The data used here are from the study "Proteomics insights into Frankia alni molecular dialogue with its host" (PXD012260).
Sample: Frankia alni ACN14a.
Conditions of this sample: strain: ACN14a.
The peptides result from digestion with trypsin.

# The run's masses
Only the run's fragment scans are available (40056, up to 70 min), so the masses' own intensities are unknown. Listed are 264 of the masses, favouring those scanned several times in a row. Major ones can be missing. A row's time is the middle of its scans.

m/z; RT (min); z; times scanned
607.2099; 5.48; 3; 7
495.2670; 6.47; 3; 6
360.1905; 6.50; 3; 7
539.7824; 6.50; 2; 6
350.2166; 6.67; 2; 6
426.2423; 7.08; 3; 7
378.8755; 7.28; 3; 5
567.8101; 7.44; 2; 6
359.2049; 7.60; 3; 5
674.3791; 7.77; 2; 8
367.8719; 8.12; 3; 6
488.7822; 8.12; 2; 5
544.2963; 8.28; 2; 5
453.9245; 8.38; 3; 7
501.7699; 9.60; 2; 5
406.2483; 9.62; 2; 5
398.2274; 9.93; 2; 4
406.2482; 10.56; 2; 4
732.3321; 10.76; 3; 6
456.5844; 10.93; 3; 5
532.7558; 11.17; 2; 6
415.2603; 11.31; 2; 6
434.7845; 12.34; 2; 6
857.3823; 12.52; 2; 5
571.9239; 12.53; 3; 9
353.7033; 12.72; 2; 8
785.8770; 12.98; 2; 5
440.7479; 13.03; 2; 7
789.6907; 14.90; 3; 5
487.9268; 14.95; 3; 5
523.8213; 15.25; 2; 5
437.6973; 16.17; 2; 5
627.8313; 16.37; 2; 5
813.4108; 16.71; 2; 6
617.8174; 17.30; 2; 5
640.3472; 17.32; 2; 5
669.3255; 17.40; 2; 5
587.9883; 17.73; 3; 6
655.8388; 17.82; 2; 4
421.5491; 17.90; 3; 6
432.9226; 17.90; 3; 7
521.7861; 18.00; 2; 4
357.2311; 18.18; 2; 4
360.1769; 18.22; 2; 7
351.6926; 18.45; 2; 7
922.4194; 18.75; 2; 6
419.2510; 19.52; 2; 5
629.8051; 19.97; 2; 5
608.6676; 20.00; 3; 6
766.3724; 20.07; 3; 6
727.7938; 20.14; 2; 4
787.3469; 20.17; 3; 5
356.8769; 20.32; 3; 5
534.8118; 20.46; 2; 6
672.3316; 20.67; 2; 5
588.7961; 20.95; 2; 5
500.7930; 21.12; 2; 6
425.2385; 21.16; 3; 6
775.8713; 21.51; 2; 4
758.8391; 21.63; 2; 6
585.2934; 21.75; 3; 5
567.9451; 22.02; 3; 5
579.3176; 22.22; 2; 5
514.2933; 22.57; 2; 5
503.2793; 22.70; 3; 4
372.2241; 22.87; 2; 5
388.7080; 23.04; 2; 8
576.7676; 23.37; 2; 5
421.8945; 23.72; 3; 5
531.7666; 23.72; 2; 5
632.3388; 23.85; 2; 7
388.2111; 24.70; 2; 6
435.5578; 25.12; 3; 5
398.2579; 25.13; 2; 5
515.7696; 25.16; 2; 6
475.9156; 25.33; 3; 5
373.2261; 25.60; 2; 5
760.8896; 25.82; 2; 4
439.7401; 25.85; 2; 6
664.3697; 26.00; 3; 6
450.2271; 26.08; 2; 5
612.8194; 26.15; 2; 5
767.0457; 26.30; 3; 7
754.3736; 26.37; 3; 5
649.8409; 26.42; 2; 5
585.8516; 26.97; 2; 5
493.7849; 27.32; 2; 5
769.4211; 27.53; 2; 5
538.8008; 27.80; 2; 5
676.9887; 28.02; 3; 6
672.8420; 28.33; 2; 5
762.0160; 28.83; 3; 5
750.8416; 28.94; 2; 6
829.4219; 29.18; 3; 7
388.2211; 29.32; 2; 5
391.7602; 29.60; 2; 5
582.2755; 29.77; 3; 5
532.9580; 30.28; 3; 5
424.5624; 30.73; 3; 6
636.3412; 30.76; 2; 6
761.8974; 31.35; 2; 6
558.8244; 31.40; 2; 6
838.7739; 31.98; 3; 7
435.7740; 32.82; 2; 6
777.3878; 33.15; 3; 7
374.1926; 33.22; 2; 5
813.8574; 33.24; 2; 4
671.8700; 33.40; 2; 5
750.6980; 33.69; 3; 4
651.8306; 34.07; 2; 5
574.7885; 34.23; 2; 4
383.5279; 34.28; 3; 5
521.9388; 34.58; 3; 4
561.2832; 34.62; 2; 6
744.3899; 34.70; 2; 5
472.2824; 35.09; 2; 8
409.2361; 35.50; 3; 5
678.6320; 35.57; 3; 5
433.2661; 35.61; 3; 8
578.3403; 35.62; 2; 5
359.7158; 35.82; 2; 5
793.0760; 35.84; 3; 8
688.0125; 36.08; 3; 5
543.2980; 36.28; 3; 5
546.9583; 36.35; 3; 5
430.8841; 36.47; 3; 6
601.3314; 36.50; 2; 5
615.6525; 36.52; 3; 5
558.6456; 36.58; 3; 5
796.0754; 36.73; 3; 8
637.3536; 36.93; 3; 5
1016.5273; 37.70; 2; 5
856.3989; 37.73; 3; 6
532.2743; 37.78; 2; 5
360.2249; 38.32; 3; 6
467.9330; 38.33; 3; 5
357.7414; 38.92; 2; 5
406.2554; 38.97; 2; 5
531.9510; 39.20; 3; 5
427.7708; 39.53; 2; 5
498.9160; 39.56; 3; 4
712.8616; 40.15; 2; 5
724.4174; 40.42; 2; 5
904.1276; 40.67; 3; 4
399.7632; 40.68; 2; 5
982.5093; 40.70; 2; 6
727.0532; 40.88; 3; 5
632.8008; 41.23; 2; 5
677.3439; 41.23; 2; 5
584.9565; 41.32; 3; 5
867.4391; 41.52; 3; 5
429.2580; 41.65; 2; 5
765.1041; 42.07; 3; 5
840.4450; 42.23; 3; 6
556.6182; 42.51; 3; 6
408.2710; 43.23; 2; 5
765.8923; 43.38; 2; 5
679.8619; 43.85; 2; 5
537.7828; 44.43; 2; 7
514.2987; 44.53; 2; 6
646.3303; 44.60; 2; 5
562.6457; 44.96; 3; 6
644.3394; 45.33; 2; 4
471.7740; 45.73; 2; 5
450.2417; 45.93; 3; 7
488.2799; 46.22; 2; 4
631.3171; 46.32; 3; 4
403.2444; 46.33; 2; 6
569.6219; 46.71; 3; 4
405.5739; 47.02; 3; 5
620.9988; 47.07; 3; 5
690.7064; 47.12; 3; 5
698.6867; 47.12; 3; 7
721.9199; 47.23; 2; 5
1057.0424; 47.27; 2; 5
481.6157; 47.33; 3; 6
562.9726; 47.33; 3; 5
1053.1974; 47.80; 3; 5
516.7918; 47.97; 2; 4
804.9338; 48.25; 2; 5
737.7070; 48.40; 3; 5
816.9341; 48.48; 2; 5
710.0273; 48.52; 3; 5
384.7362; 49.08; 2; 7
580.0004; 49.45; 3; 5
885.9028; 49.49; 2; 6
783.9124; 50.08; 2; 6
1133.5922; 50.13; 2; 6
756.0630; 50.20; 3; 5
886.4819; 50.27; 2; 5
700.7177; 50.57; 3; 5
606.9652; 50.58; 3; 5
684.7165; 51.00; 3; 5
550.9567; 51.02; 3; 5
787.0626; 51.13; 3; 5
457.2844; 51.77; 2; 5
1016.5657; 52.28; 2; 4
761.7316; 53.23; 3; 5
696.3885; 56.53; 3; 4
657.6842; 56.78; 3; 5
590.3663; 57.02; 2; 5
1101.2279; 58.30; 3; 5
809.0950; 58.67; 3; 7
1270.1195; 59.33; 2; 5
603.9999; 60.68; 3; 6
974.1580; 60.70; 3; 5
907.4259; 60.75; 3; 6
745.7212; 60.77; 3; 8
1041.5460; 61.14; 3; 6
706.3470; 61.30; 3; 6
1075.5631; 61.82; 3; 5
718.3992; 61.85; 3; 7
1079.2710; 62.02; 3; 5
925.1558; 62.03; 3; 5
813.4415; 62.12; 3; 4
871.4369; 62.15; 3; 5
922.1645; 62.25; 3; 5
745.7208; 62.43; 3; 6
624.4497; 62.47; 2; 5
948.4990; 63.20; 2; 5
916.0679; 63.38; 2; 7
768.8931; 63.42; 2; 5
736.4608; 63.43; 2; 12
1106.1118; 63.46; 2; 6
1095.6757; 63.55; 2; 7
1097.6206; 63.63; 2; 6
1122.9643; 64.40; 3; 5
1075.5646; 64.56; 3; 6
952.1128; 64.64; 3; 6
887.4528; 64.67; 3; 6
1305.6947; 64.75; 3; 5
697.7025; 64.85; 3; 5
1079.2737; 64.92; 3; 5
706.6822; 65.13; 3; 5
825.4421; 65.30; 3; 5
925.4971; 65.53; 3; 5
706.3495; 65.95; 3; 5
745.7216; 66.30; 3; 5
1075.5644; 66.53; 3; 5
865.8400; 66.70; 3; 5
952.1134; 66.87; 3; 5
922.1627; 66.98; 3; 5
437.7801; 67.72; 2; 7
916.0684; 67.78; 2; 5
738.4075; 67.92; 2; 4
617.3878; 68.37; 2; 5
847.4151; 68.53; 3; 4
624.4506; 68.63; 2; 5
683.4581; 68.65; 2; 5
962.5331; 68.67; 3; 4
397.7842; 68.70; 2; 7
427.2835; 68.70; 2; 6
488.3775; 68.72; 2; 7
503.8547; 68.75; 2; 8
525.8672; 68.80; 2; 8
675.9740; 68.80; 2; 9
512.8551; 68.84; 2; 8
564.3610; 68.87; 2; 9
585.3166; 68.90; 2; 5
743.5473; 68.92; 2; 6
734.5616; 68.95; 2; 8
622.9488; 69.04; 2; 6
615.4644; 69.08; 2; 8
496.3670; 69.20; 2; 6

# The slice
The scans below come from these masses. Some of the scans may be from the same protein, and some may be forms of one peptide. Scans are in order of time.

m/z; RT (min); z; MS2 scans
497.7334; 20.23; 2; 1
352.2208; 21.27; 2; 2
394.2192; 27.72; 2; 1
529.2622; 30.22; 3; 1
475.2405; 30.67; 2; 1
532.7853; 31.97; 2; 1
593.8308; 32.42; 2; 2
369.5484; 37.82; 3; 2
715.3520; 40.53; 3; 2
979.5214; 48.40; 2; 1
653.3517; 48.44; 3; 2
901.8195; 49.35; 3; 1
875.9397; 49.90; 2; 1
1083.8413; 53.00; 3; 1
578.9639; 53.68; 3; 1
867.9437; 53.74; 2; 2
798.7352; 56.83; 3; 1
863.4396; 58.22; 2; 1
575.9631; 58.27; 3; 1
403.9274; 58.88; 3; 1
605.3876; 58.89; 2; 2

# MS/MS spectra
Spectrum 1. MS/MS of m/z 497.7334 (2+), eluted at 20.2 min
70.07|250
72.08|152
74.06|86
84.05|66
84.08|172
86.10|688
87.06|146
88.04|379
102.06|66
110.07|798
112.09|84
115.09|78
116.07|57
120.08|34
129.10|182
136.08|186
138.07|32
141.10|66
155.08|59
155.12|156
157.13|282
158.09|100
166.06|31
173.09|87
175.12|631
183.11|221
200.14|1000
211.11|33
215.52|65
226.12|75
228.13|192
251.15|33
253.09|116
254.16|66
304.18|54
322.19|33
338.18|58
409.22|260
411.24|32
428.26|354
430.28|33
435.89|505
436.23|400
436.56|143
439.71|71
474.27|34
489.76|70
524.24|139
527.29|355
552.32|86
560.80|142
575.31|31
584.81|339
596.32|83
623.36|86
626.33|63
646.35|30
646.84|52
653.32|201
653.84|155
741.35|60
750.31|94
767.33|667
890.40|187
Leading candidate: NLNEDAYR
Match probability: 0.99
Protein: Anti-sigma factor antagonist (FRAAL0934, Q0RS65)
Fragment annotation:
immonium E-H2O 84.05
immonium L/I 86.10
a1 87.06
immonium D 88.04
immonium E 102.06
immonium R-NH3 112.09
immonium Y 136.08
y1-NH3 158.09
y1 175.12
a2 200.14
b2-NH3 211.11
b2 228.13
y2 338.18
y3 409.22
y4 524.24
y6-NH3 750.31
y6 767.33

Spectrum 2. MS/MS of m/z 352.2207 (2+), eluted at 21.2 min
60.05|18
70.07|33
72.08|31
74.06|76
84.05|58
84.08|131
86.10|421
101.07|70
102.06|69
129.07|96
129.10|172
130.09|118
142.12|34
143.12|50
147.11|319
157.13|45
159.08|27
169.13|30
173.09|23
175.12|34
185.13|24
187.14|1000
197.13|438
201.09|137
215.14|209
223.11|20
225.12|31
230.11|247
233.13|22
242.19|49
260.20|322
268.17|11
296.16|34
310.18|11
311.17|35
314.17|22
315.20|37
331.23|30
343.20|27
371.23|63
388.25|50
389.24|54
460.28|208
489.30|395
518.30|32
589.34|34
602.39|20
Leading candidate: TITGALK
Match probability: 0.99
Protein: Oxidoreductase short-chain type dehydrogenase/reductase (FRAAL4633, Q0RGW1)
Fragment annotation:
a1 74.06
immonium K-NH3 84.08
immonium L/I 86.10
int(GA-CO) 101.07
int(GA) 129.07
y1-H2O 129.10
y1-NH3 130.09
y1 147.11
int(AL-CO) 157.13
int(TG) 159.08
int(AL) 185.13
a2 187.14
b2-H2O 197.13
b2 215.14
int(TGA) 230.11
y2-H2O 242.19
y2 260.20
y3 331.23
y4-NH3 371.23
y4 388.25
y5 489.30
y6 602.39

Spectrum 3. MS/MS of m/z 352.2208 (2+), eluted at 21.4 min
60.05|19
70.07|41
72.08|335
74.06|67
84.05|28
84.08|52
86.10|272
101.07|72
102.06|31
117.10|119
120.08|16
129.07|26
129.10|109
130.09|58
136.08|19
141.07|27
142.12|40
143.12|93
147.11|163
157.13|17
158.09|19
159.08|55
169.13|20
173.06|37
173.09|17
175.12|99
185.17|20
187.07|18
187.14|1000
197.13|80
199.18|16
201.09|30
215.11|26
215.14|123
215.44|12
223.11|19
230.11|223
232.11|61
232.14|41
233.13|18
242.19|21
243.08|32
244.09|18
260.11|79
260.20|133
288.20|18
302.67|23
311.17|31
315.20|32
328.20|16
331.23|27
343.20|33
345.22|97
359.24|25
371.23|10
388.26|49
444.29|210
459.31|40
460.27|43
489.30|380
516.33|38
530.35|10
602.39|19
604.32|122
Same precursor as scan 2 and at about the same time. Shared peaks include scan 2's b2, y1, y2, y3, y4, y5 and y6.
Leading candidate: TITGALK
Match probability: 0.99
Protein: Oxidoreductase short-chain type dehydrogenase/reductase (FRAAL4633, Q0RGW1)
Fragment annotation:
a1 74.06
immonium K-NH3 84.08
immonium L/I 86.10
int(GA-CO) 101.07
int(GA) 129.07
y1-H2O 129.10
y1-NH3 130.09
int(TG-H2O) 141.07
y1 147.11
int(TG) 159.08
a2 187.14
b2-H2O 197.13
b2 215.14
int(TGA) 230.11
y2-H2O 242.19
y2 260.20
y3 331.23
y4-NH3 371.23
y4 388.26
y5 489.30
y6 602.39

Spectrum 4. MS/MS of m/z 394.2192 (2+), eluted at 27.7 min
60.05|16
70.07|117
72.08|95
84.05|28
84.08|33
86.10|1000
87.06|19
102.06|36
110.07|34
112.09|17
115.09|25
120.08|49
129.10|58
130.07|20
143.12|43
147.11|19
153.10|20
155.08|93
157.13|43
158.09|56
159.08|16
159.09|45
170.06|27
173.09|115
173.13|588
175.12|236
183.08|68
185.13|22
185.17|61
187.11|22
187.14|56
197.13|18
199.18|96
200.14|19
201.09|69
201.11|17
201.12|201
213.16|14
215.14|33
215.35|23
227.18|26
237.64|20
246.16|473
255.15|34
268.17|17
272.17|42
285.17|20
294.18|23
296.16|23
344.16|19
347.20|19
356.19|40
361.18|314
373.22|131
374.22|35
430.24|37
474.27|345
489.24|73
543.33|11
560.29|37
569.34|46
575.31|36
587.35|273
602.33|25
Leading candidate: EALLDAR
Match probability: 0.90
Next best: EALIDAR (confidence 0.05)
Protein: Anti-sigma factor antagonist (FRAAL0934, Q0RS65)
Fragment annotation for the leading candidate:
immonium E-H2O 84.05
immonium L/I 86.10
a1 102.06
immonium R-NH3 112.09
int(AL-CO) 157.13
y1-NH3 158.09
a2 173.09
y1 175.12
b2-H2O 183.08
int(AL) 185.13
int(LL-CO) 199.18
b2 201.09
int(LL) 227.18
y4²⁺ 237.64
y2 246.16
y5-H2O²⁺ 285.17
y5²⁺ 294.18
b3-H2O 296.16
y3-NH3 344.16
y3 361.18
y4 474.27
y5-H2O 569.34
y5 587.35

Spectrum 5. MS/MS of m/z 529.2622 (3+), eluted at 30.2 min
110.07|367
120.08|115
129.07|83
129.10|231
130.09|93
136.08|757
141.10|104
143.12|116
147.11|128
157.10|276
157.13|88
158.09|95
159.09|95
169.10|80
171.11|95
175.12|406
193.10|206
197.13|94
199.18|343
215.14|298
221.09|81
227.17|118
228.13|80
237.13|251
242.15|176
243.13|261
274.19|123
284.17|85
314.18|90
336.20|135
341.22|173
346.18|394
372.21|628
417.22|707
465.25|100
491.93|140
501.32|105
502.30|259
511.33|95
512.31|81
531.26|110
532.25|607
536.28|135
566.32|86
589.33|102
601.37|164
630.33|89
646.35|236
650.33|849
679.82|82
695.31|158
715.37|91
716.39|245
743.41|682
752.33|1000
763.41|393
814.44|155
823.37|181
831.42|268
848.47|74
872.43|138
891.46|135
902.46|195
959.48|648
Leading candidate: VHVEANLAGYDAGGGR
Match probability: 0.99
Protein: Lipoprotein (FRAAL4507, Q0RH84)
Fragment annotation:
immonium H 110.07
int(AG) 129.07
immonium Y 136.08
y1-NH3 158.09
y1 175.12
int(GY-CO) 193.10
int(GY) 221.09
int(NL) 228.13
b2 237.13
int(LAG) 242.15
b3 336.20
y4 346.18
y5 417.22
b4 465.25
y6 532.25
b5 536.28
b6 650.33
y7 695.31
y8 752.33
b7 763.41
y9 823.37
b9 891.46

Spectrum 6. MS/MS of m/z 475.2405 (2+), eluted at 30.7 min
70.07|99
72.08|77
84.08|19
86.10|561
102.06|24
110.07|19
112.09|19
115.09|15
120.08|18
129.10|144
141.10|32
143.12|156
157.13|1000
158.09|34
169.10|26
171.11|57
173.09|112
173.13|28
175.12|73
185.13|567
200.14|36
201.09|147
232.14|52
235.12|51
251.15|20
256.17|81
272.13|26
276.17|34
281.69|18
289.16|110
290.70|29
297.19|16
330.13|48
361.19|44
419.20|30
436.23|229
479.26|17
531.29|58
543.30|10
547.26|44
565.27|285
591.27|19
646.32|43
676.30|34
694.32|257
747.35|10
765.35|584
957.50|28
Leading candidate: ALAEEFGGR
Match probability: 0.99
Protein: Oxidoreductase short-chain type dehydrogenase/reductase (FRAAL4633, Q0RGW1)
Fragment annotation:
immonium L/I 86.10
immonium E 102.06
immonium R-NH3 112.09
immonium F 120.08
a2 157.13
y1-NH3 158.09
int(AE-CO) 173.09
y1 175.12
b2 185.13
int(AE) 201.09
y2 232.14
b3 256.17
y3-NH3 272.13
y3 289.16
int(AEE) 330.13
y4-NH3 419.20
y4 436.23
y5-H2O 547.26
y5 565.27
y6-H2O 676.30
y6 694.32
y7-H2O 747.35
y7 765.35
Likely interfering peptide: AVPAKPTLDGIEGR (3+, m/z 475.27): b2 171.11, y3 361.19, y5 531.29, y6 646.32, y9 957.50

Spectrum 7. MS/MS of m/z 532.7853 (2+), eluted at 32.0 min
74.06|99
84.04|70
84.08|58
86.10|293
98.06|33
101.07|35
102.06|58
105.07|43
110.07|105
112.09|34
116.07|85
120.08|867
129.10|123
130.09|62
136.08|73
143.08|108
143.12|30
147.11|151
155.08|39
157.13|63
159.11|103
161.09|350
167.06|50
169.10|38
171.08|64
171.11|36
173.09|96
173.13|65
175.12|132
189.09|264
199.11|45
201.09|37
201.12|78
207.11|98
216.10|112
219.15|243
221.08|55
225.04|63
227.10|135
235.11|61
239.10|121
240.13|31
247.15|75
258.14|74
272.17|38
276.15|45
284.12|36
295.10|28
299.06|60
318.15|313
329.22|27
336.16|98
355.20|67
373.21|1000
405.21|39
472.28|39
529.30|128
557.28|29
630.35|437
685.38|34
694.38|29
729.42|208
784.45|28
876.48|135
Leading candidate: TSFVTGVPEK
Match probability: 0.99
Protein: Lipoprotein (FRAAL4507, Q0RH84)
Fragment annotation:
a1 74.06
immonium E-H2O 84.04
immonium K-NH3 84.08
immonium E 102.06
immonium F 120.08
y1-H2O 129.10
y1-NH3 130.09
y1 147.11
a2 161.09
b2-H2O 171.08
int(VT-CO) 173.13
b2 189.09
int(PE-CO) 199.11
int(VT) 201.12
int(SF-CO) 207.11
int(FV-CO) 219.15
int(PE) 227.10
int(SF) 235.11
int(FV) 247.15
y2-H2O 258.14
y2 276.15
b3-H2O 318.15
b3 336.16
y3-H2O 355.20
y3 373.21
int(FVTG) 405.21
y4 472.28
y5 529.30
y6 630.35
y7 729.42
y8 876.48

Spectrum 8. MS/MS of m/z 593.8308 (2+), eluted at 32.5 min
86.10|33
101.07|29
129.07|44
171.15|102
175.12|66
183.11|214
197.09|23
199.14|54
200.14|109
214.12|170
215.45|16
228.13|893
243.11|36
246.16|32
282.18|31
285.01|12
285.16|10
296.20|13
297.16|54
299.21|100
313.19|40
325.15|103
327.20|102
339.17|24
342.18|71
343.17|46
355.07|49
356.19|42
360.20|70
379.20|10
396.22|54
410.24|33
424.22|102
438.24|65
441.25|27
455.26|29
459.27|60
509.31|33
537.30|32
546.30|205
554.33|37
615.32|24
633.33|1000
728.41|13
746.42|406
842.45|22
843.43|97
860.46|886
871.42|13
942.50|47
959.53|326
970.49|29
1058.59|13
Leading candidate: GAVVNISSVNAR
Match probability: 0.99
Protein: Oxidoreductase short-chain type dehydrogenase/reductase (FRAAL4633, Q0RGW1)
Fragment annotation:
immonium L/I 86.10
a2 101.07
b2 129.07
int(VV-CO) 171.15
y1 175.12
int(VV) 199.14
a3 200.14
int(VN) 214.12
b3 228.13
y2 246.16
int(VNA) 285.16
a4 299.21
int(VVN) 313.19
b4 327.20
y3-NH3 343.17
y3 360.20
b5-NH3 424.22
b5 441.25
y4 459.27
b6-NH3 537.30
y5 546.30
b6 554.33
y6-H2O 615.32
y6 633.33
y7 746.42
y8-H2O 842.45
y8-NH3 843.43
y8 860.46
y9-NH3 942.50
y9 959.53
y10 1058.59

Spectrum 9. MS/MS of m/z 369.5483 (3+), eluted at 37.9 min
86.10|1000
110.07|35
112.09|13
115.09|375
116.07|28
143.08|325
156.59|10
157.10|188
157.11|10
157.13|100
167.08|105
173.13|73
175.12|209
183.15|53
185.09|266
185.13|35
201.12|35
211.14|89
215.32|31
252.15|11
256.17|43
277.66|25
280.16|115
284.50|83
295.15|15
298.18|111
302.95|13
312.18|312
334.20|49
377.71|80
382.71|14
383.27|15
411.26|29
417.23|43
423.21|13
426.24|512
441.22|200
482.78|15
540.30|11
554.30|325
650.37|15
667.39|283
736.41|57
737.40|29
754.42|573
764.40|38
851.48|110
Leading candidate: AALPSLLEHR
Match probability: 0.99
Protein: Oxidoreductase short-chain type dehydrogenase/reductase (FRAAL4633, Q0RGW1)
Fragment annotation:
immonium L/I 86.10
immonium H 110.07
immonium R-NH3 112.09
a2 115.09
b2 143.08
y2²⁺ 156.59
int(PS-CO) 157.10
y1-H2O 157.11
int(AL-CO) 157.13
int(PS-H2O) 167.08
int(SL-CO) 173.13
y1 175.12
int(LP-CO) 183.15
int(PS) 185.09
int(AL) 185.13
int(SL) 201.12
int(LP) 211.14
b3 256.17
y4²⁺ 277.66
int(LPS-H2O) 280.16
y7³⁺ 284.50
y2-NH3 295.15
int(LPS) 298.18
y2 312.18
y5²⁺ 334.20
y6²⁺ 377.71
int(LPSL) 411.26
y7-H2O²⁺ 417.23
y3-H2O 423.21
y7²⁺ 426.24
y3 441.22
y8²⁺ 482.78
int(PSLLE) 540.30
y4 554.30
y5-NH3 650.37
y5 667.39
y6-H2O 736.41
y6-NH3 737.40
y6 754.42
y7 851.48

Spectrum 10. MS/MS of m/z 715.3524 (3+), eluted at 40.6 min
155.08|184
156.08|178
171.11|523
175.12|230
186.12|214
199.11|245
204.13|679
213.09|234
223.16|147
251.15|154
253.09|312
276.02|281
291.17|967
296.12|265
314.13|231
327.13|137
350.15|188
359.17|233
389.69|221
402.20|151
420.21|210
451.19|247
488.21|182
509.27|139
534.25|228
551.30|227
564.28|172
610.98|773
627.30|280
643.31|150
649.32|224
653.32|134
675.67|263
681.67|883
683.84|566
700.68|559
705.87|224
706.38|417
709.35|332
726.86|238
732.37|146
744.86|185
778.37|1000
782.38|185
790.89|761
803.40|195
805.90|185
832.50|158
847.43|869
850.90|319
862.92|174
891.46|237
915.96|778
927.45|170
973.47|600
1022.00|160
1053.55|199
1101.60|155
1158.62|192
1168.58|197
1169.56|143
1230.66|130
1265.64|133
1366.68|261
Leading candidate: TPDHIQFREELPFNESGK
Match probability: 0.99
Protein: O-succinylbenzoate--CoA ligase (OSB-CoA synthetase) (O-succinylbenzoyl-CoA synthetase) (FRAAL1950, Q0RPD3)
Fragment annotation:
a2 171.11
y2-H2O 186.12
b2 199.11
y2 204.13
int(PD) 213.09
int(HI-CO) 223.16
int(HI) 251.15
int(DH) 253.09
y3 291.17
b3-H2O 296.12
b3 314.13
int(PDH) 350.15
int(PFN) 359.17
y7²⁺ 389.69
y4-H2O 402.20
y4 420.21
b4 451.19
int(PFNE) 488.21
y5 534.25
b5 564.28
y15³⁺ 610.98
b10²⁺ 627.30
y16³⁺ 649.32
y11²⁺ 653.32
y17³⁺ 681.67
b11²⁺ 683.84
p-H2O³⁺ 709.35
y12²⁺ 726.86
b12²⁺ 732.37
y7 778.37
y13-NH3²⁺ 782.38
y13²⁺ 790.89
b13²⁺ 805.90
y14²⁺ 847.43
b14²⁺ 862.92
y8 891.46
y15²⁺ 915.96
b15²⁺ 927.45
y16²⁺ 973.47
y17²⁺ 1022.00
b11 1366.68

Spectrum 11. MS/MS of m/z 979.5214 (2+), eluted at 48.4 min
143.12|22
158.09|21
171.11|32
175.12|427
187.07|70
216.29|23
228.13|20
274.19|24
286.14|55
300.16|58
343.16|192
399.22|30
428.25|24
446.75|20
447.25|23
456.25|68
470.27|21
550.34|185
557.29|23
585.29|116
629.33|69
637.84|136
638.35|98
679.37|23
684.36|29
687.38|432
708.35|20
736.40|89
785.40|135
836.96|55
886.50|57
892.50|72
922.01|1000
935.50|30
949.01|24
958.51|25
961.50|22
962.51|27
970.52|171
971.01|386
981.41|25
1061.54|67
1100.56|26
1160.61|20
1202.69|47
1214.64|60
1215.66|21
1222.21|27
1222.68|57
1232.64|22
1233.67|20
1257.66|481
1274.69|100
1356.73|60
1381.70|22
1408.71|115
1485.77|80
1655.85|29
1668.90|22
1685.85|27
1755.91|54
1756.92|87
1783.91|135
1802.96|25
Leading candidate: DAVGIEVPVGERGEIYVR
Match probability: 0.99
Protein: O-succinylbenzoate--CoA ligase (OSB-CoA synthetase) (O-succinylbenzoyl-CoA synthetase) (FRAAL1950, Q0RPD3)
Fragment annotation:
int(AV-CO) 143.12
y1-NH3 158.09
int(AV) 171.11
y1 175.12
b2 187.07
int(AVG) 228.13
y2 274.19
b3 286.14
int(GIE) 300.16
b4 343.16
int(VGIE) 399.22
a5 428.25
b5 456.25
y4 550.34
a6 557.29
b6 585.29
y11-NH3²⁺ 629.33
y11²⁺ 637.84
y5 679.37
b7 684.36
y12²⁺ 687.38
y6 736.40
y15²⁺ 836.96
y16²⁺ 886.50
y7 892.50
y17²⁺ 922.01
p-H2O²⁺ 970.52
p-NH3²⁺ 971.01
y9-NH3 1061.54
y10-NH3 1160.61
y11-NH3 1257.66
y11 1274.69
y12-NH3 1356.73
b14 1408.71
y13-NH3 1485.77
y15-NH3 1655.85
b17 1783.91

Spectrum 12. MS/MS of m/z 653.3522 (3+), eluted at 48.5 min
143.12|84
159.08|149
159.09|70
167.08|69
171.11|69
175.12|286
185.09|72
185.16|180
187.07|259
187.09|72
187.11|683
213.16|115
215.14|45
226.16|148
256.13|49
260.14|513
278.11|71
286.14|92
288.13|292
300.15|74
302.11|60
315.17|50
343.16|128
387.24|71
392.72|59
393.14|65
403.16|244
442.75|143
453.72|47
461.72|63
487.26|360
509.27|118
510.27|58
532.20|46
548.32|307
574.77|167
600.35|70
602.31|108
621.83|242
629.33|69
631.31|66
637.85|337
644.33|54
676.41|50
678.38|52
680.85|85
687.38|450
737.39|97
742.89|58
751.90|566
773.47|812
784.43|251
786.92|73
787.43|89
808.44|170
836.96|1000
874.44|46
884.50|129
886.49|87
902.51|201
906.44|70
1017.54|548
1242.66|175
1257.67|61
The same neutral mass as scan 11, at another charge and at about the same time. Recurring here: scan 11's b2, b3, b4, y1, y11²⁺, y12²⁺, y15²⁺ and y16²⁺.
Leading candidate: DAVGIEVPVGERGEIYVR
Match probability: 0.90
Protein: O-succinylbenzoate--CoA ligase (OSB-CoA synthetase) (O-succinylbenzoyl-CoA synthetase) (FRAAL1950, Q0RPD3)
Fragment annotation:
a2 159.08
y1 175.12
b2 187.07
b3 286.14
int(GIE) 300.15
a4 315.17
b4 343.16
y11-NH3²⁺ 629.33
y11²⁺ 637.85
y12-H2O²⁺ 678.38
y12²⁺ 687.38
y13-H2O²⁺ 742.89
y13²⁺ 751.90
y14²⁺ 808.44
y15²⁺ 836.96
y16²⁺ 886.49
y11-NH3 1257.67

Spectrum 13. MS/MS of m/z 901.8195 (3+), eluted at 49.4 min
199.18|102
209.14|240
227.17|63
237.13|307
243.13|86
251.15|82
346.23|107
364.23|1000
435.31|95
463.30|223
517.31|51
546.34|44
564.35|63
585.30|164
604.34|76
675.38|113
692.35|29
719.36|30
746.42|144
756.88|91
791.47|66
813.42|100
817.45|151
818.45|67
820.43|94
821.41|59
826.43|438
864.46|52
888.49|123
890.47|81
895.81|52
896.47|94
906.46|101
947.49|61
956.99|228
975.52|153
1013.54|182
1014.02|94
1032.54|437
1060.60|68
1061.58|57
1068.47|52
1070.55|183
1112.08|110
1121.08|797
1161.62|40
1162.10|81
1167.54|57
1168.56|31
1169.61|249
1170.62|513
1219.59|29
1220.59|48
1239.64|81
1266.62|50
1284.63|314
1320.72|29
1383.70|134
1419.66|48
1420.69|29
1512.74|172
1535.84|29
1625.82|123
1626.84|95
Leading candidate: LLHVTNLTSVIEVDHGSAAAASGLATR
Match probability: 0.99
Protein: Anti-sigma factor antagonist (FRAAL0934, Q0RS65)
Fragment annotation:
a2 199.18
int(HV-CO) 209.14
b2 227.17
int(HV) 237.13
int(IE) 243.13
int(LH) 251.15
b3-H2O 346.23
b3 364.23
a4 435.31
b4 463.30
y5 517.31
b5-H2O 546.34
b5 564.35
y13²⁺ 585.30
y6 604.34
y7 675.38
y15²⁺ 692.35
y8 746.42
y16²⁺ 756.88
b7 791.47
y17²⁺ 813.42
y9 817.45
y25³⁺ 826.43
y10 888.49
p-H2O³⁺ 895.81
y19²⁺ 906.46
y20²⁺ 956.99
y11 975.52
y21²⁺ 1013.54
y12 1032.54
b10-H2O 1060.60
y22²⁺ 1070.55
y23-H2O²⁺ 1112.08
y23²⁺ 1121.08
y24-H2O²⁺ 1161.62
y24-NH3²⁺ 1162.10
y13 1169.61
y24²⁺ 1170.62
y14-H2O 1266.62
y14 1284.63
y15 1383.70
y16 1512.74
y17 1625.82

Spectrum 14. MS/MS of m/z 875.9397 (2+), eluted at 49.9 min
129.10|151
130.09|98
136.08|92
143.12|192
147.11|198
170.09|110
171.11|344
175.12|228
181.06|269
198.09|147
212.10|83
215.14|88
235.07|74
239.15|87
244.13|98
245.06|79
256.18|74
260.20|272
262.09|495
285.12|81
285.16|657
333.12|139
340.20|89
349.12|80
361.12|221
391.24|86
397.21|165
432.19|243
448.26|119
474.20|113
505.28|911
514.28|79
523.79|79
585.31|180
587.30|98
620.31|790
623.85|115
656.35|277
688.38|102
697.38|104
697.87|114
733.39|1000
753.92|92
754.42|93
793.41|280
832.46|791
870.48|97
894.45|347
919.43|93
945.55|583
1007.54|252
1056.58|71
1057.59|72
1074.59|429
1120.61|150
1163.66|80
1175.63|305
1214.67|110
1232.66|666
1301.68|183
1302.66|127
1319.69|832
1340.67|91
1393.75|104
Leading candidate: VANM(ox)SGTELVIDGGMLK
Match probability: 0.99
Protein: Oxidoreductase short-chain type dehydrogenase/reductase (FRAAL4633, Q0RGW1)
Fragment annotation:
y1-H2O 129.10
y1-NH3 130.09
a2 143.12
y1 147.11
b2 171.11
int(M(ox)S) 235.07
y2 260.20
int(NM(ox)) 262.09
b3 285.16
int(ANM(ox)) 333.12
int(NM(ox)S) 349.12
int(DGGM) 361.12
y3 391.24
b4 432.19
y4 448.26
y5 505.28
y6 620.31
y7 733.39
y8 832.46
y9 945.55
y10-H2O 1056.58
y10 1074.59
y11 1175.63
y12 1232.66
y13-H2O 1301.68
y13-NH3 1302.66
y13 1319.69
Likely interfering peptide: VRPAGPVGGTATVTELLLTHAAGNPAR (3+, m/z 876.15): y1 175.12, b2 256.18, y6 585.31, y7 656.35, y8 793.41, y9 894.45, y10 1007.54, b13 1163.66, b15 1393.75

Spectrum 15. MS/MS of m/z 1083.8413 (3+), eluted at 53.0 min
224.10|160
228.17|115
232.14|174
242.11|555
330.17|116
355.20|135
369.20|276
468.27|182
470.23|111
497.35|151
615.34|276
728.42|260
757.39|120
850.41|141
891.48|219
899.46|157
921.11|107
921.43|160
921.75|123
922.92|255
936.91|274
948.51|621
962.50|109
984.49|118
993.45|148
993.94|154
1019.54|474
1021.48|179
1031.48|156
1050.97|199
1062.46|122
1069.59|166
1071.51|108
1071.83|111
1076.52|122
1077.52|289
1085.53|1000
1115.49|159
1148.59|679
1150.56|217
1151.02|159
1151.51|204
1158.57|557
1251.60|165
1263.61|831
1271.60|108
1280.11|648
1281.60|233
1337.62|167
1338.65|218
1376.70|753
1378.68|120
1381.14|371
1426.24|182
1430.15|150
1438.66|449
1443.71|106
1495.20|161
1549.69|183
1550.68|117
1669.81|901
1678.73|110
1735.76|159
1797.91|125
Leading candidate: GTTLDSDGWFPTRDEGHLDEAGYLFVHGR picked at isotope +1
Match probability: 0.99
Protein: O-succinylbenzoate--CoA ligase (OSB-CoA synthetase) (O-succinylbenzoyl-CoA synthetase) (FRAAL1950, Q0RPD3)
Fragment annotation:
y2 232.14
b3-H2O 242.11
int(TLD) 330.17
b4-H2O 355.20
y3 369.20
y4 468.27
b5-H2O 470.23
y5 615.34
y6 728.42
y13²⁺ 757.39
y15²⁺ 850.41
y7 891.48
b17²⁺ 936.91
y8 948.51
b18²⁺ 993.45
y9 1019.54
b19²⁺ 1050.97
b10-H2O 1062.46
y19-NH3²⁺ 1076.52
b20²⁺ 1115.49
y10 1148.59
y20²⁺ 1158.57
y21²⁺ 1251.60
y11 1263.61
y22-NH3²⁺ 1271.60
y22²⁺ 1280.11
y23²⁺ 1337.62
y12 1376.70
y24²⁺ 1381.14
y25-NH3²⁺ 1430.15
y25²⁺ 1438.66
y26²⁺ 1495.20
b14 1549.69
b15 1678.73
b16 1735.76

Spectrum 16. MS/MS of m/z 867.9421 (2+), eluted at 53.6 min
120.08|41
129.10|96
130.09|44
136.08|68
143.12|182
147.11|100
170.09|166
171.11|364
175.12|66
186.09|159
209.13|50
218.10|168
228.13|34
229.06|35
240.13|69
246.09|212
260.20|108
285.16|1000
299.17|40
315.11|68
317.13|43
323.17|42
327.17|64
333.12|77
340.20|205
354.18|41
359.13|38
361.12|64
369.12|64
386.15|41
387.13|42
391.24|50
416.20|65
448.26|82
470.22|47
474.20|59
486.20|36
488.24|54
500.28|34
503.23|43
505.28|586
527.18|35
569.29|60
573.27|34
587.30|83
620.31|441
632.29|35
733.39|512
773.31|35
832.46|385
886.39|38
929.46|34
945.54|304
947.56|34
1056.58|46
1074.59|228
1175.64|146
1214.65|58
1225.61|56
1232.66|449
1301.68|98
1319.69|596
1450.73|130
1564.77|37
Against scan 14, this peptide measures about 16.00 Da lighter. Shared peaks include that scan's y6, y7, y8, y9, y10, y11, y12 and y13. Shifted by that mass: scan 14's b4 to 416.20.
Leading candidate: VANMSGTELVIDGGMLK
Match probability: 0.99
Protein: Oxidoreductase short-chain type dehydrogenase/reductase (FRAAL4633, Q0RGW1)
Fragment annotation:
y1-H2O 129.10
y1-NH3 130.09
a2 143.12
y1 147.11
b2 171.11
int(AN) 186.09
int(NM-CO) 218.10
int(NM) 246.09
y2 260.20
b3 285.16
int(NMS-H2O) 315.11
int(ANM) 317.13
int(NMS) 333.12
int(DGGM) 361.12
y3 391.24
b4 416.20
y4 448.26
b5-NH3 486.20
b5 503.23
y5 505.28
y6 620.31
y7 733.39
b8-NH3 773.31
y8 832.46
b9-NH3 886.39
y9 945.54
y10-H2O 1056.58
y10 1074.59
y11 1175.64
y12-H2O 1214.65
y12 1232.66
y13-H2O 1301.68
y13 1319.69
y14 1450.73
y15 1564.77

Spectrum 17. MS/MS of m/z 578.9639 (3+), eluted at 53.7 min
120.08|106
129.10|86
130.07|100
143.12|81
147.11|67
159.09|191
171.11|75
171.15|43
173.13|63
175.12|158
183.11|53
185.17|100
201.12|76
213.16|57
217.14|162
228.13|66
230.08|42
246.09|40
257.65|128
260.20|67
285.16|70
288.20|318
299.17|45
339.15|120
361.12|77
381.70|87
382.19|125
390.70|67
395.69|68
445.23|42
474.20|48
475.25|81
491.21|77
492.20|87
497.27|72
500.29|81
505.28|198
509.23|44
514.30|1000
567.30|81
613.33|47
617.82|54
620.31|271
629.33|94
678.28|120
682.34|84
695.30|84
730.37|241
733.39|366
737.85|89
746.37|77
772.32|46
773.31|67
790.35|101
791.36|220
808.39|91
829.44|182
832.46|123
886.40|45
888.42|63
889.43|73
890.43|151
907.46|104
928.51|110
The same neutral mass as scan 16, at another charge and at about the same time. Recurring here: scan 16's b2, b3, y1, y2, y5, y6, y7 and y8.
Leading candidate: VANMSGTELVIDGGMLK
Match probability: 0.99
Protein: Oxidoreductase short-chain type dehydrogenase/reductase (FRAAL4633, Q0RGW1)
Fragment annotation:
y1-H2O 129.10
a2 143.12
y1 147.11
b2 171.11
int(DGG) 230.08
int(GGM) 246.09
y2 260.20
b3 285.16
int(DGGM) 361.12
y5 505.28
y6 620.31
y7 733.39
b8-NH3 773.31
y8 832.46
b9-NH3 886.40
y9-NH3 928.51

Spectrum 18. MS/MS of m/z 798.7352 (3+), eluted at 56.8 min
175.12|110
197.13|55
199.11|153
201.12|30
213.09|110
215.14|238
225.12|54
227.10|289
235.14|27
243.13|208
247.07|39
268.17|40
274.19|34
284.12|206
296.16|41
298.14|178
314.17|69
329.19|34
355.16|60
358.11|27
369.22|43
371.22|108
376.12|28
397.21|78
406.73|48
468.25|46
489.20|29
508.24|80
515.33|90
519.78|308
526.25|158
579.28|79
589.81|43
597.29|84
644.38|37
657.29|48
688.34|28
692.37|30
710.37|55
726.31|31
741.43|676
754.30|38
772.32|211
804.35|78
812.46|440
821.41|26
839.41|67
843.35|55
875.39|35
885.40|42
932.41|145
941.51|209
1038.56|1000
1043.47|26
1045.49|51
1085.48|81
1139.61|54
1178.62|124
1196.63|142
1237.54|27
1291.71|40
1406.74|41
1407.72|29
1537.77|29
Leading candidate: ELAPDALEMDLGTPEAPEQLVR
Match probability: 0.99
Protein: Oxidoreductase short-chain type dehydrogenase/reductase (FRAAL4633, Q0RGW1)
Fragment annotation:
y1 175.12
int(TP) 199.11
int(PD) 213.09
a2 215.14
b2-H2O 225.12
int(PE) 227.10
b2 243.13
int(MD) 247.07
y2 274.19
int(APD) 284.12
b3-H2O 296.16
int(PEA) 298.14
b3 314.17
int(PEQ) 355.16
int(EMD-H2O) 358.11
int(LGTP) 369.22
y6²⁺ 371.22
int(EMD) 376.12
int(LAPD) 397.21
y7²⁺ 406.73
int(PEQL) 468.25
int(LEMD) 489.20
b5-H2O 508.24
y4 515.33
y9²⁺ 519.78
b5 526.25
b6-H2O 579.28
y11-H2O²⁺ 589.81
b6 597.29
y5 644.38
int(PDALEM) 657.29
b7-H2O 692.37
b7 710.37
y6 741.43
y7 812.46
b8-H2O 821.41
b8 839.41
y8 941.51
y9 1038.56
b10 1085.48
y10 1139.61
y11-H2O 1178.62
y11 1196.63
y12-H2O 1291.71
y13-H2O 1406.74
y13-NH3 1407.72
y14-H2O 1537.77

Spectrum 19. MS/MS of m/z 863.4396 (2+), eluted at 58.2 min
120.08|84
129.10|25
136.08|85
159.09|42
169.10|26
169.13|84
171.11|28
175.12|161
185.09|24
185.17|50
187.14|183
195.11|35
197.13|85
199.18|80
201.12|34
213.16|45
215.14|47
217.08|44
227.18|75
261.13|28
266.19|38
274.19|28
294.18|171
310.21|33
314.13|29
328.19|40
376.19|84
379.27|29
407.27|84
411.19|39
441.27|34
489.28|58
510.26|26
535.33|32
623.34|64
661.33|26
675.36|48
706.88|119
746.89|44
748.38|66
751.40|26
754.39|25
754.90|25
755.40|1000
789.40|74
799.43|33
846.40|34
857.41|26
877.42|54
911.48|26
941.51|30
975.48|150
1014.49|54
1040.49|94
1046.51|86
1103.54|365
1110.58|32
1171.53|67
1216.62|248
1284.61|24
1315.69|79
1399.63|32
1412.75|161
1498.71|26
Leading candidate: TDPPVLGAWNWISNR
Match probability: 0.99
Protein: Lipoprotein (FRAAL4507, Q0RH84)
Fragment annotation:
immonium W 159.09
int(PV-CO) 169.13
int(LG) 171.11
y1 175.12
int(VL-CO) 185.17
int(PP) 195.11
int(PV) 197.13
int(IS) 201.12
int(VL) 213.16
b2 217.08
int(PPV) 294.18
int(PVL) 310.21
b3 314.13
y3 376.19
int(PPVL) 407.27
b4 411.19
y4 489.28
b5 510.26
int(PPVLGA) 535.33
b6 623.34
y5 675.36
y12²⁺ 706.88
y13-NH3²⁺ 746.89
b8 751.40
y13²⁺ 755.40
y6 789.40
y7 975.48
y8 1046.51
y9 1103.54
y10 1216.62
y11 1315.69
y12 1412.75

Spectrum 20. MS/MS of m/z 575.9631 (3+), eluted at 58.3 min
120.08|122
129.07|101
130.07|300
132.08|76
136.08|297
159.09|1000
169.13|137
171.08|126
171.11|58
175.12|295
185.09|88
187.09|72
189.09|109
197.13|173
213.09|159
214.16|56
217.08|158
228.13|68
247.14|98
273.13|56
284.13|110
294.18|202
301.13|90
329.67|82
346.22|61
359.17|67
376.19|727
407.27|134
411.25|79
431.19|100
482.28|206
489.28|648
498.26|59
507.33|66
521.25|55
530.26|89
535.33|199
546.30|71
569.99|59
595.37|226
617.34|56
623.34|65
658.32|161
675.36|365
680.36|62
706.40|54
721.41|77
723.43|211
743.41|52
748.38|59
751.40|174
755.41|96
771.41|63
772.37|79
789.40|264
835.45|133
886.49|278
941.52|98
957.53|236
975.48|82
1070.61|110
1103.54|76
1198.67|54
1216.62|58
Same neutral mass as scan 19, at another charge and at about the same time. The peaks in common include that scan's y3, y4, y5, y6, y7, y9, y10 and y13²⁺.
Leading candidate: TDPPVLGAWNWISNR
Match probability: 0.99
Protein: Lipoprotein (FRAAL4507, Q0RH84)
Fragment annotation:
int(GA) 129.07
immonium W 159.09
int(PV-CO) 169.13
int(LG) 171.11
y1 175.12
int(DP-CO) 185.09
a2 189.09
int(PV) 197.13
int(DP) 213.09
b2 217.08
int(WN-CO) 273.13
int(PPV) 294.18
int(WN) 301.13
y5-NH3²⁺ 329.67
y3-NH3 359.17
y3 376.19
int(PPVL) 407.27
y4 489.28
int(PPVLGA) 535.33
b6 623.34
y5 675.36
b7 680.36
b8 751.40
y13²⁺ 755.41
y6-NH3 772.37
y6 789.40
y7 975.48
y9 1103.54
y10 1216.62

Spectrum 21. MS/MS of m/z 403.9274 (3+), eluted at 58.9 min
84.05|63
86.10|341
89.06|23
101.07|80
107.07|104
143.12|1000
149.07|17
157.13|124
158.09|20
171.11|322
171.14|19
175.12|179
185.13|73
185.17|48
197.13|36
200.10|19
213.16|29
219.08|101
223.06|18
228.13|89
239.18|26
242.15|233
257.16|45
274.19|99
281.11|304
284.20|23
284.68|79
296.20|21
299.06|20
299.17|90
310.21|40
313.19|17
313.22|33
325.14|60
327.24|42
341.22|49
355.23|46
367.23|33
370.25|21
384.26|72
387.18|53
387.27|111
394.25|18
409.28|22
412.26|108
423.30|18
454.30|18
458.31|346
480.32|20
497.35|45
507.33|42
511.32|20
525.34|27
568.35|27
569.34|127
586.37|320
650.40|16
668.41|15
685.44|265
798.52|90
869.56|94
Leading candidate: GIGLAIVQALVR
Match probability: 0.99
Protein: Oxidoreductase short-chain type dehydrogenase/reductase (FRAAL4633, Q0RGW1)
Fragment annotation:
immonium Q-NH3 84.05
immonium L/I 86.10
immonium Q 101.07
a2 143.12
int(LA-CO) 157.13
y1-NH3 158.09
b2 171.11
y1 175.12
int(LA) 185.13
int(IV-CO) 185.17
int(QA) 200.10
int(IV) 213.16
b3 228.13
int(GLA) 242.15
y2-NH3 257.16
y2 274.19
int(IGL) 284.20
int(VQA) 299.17
int(QAL) 313.19
a4 313.22
b4 341.22
int(IGLA) 355.23
y3-NH3 370.25
a5 384.26
y3 387.27
b5-H2O 394.25
b5 412.26
y4 458.31
a6 497.35
b6-H2O 507.33
b6 525.34
y5-NH3 569.34
y5 586.37
y6-NH3 668.41
y6 685.44
y7 798.52
y8 869.56

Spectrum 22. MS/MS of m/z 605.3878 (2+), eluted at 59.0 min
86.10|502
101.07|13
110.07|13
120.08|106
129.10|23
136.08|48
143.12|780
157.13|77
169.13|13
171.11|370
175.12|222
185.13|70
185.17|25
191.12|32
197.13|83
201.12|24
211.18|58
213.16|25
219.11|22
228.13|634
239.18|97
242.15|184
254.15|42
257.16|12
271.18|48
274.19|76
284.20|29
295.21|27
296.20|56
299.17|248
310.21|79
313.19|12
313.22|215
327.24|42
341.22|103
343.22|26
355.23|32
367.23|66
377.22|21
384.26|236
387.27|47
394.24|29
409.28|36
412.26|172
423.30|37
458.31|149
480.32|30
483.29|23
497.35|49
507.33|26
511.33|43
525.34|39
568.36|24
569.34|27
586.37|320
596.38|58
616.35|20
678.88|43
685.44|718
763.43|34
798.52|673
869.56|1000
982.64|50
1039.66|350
Same neutral mass as scan 21, at another charge and at about the same time. Recurring here: that scan's y1, y2, y3, y4, y5, y6, y7 and y8.
Leading candidate: GIGLAIVQALVR
Match probability: 0.99
Protein: Oxidoreductase short-chain type dehydrogenase/reductase (FRAAL4633, Q0RGW1)
Fragment annotation:
immonium L/I 86.10
immonium Q 101.07
a2 143.12
int(LA-CO) 157.13
b2 171.11
y1 175.12
int(LA) 185.13
int(IV-CO) 185.17
int(IV) 213.16
b3 228.13
int(GLA) 242.15
y2-NH3 257.16
y2 274.19
int(IGL) 284.20
int(VQA) 299.17
int(QAL) 313.19
a4 313.22
b4 341.22
y6²⁺ 343.22
int(IGLA) 355.23
a5 384.26
y3 387.27
b5-H2O 394.24
b5 412.26
y4 458.31
a6 497.35
b6-H2O 507.33
b6 525.34
y11-NH3²⁺ 568.36
y5-NH3 569.34
y5 586.37
p-H2O²⁺ 596.38
y6 685.44
y7 798.52
y8 869.56
y9 982.64
y10 1039.66

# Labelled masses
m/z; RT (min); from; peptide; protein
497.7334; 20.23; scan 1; NLNEDAYR; Anti-sigma factor antagonist (Q0RS65)
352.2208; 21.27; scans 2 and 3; TITGALK; Oxidoreductase short-chain type dehydrogenase/reductase (Q0RGW1)
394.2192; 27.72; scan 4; EALLDAR; Anti-sigma factor antagonist (Q0RS65)
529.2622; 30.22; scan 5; VHVEANLAGYDAGGGR; Lipoprotein (Q0RH84)
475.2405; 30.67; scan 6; ALAEEFGGR; Oxidoreductase short-chain type dehydrogenase/reductase (Q0RGW1)
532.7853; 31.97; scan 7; TSFVTGVPEK; Lipoprotein (Q0RH84)
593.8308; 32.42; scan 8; GAVVNISSVNAR; Oxidoreductase short-chain type dehydrogenase/reductase (Q0RGW1)
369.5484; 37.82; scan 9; AALPSLLEHR; Oxidoreductase short-chain type dehydrogenase/reductase (Q0RGW1)
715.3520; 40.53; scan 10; TPDHIQFREELPFNESGK; O-succinylbenzoate--CoA ligase (OSB-CoA synthetase) (O-succinylbenzoyl-CoA synthetase) (Q0RPD3)
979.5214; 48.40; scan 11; DAVGIEVPVGERGEIYVR; O-succinylbenzoate--CoA ligase (OSB-CoA synthetase) (O-succinylbenzoyl-CoA synthetase) (Q0RPD3)
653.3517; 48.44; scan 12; DAVGIEVPVGERGEIYVR; O-succinylbenzoate--CoA ligase (OSB-CoA synthetase) (O-succinylbenzoyl-CoA synthetase) (Q0RPD3)
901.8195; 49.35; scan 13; LLHVTNLTSVIEVDHGSAAAASGLATR; Anti-sigma factor antagonist (Q0RS65)
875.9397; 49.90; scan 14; VANM(ox)SGTELVIDGGMLK; Oxidoreductase short-chain type dehydrogenase/reductase (Q0RGW1)
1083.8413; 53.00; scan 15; GTTLDSDGWFPTRDEGHLDEAGYLFVHGR picked at isotope +1; O-succinylbenzoate--CoA ligase (OSB-CoA synthetase) (O-succinylbenzoyl-CoA synthetase) (Q0RPD3)
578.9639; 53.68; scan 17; VANMSGTELVIDGGMLK; Oxidoreductase short-chain type dehydrogenase/reductase (Q0RGW1)
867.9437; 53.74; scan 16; VANMSGTELVIDGGMLK; Oxidoreductase short-chain type dehydrogenase/reductase (Q0RGW1)
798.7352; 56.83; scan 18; ELAPDALEMDLGTPEAPEQLVR; Oxidoreductase short-chain type dehydrogenase/reductase (Q0RGW1)
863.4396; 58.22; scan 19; TDPPVLGAWNWISNR; Lipoprotein (Q0RH84)
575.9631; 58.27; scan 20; TDPPVLGAWNWISNR; Lipoprotein (Q0RH84)
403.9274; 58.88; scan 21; GIGLAIVQALVR; Oxidoreductase short-chain type dehydrogenase/reductase (Q0RGW1)
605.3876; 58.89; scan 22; GIGLAIVQALVR; Oxidoreductase short-chain type dehydrogenase/reductase (Q0RGW1)

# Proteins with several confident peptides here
- Scans 1, 4 and 13: 3 peptides of Anti-sigma factor antagonist (FRAAL0934, Q0RS65). These scans cover residues 33-39 and 82-116 of its 119 residues.
- Scans 2, 3, 6, 8, 9, 14, 16, 17, 18, 21 and 22: 7 peptides of Oxidoreductase short-chain type dehydrogenase/reductase (FRAAL4633, Q0RGW1). These scans cover residues 7-18, 29-57, 108-129, 151-159 and 230-246 of its 248 residues.
- Scans 5, 7, 19 and 20: 3 peptides of Lipoprotein (FRAAL4507, Q0RH84). These scans cover residues 89-98, 140-154 and 170-185 of its 387 residues.
- Scans 10, 11, 12 and 15: 3 peptides of O-succinylbenzoate--CoA ligase (OSB-CoA synthetase) (O-succinylbenzoyl-CoA synthetase) (FRAAL1950, Q0RPD3). These scans cover residues 338-355, 367-395 and 467-484 of its 499 residues.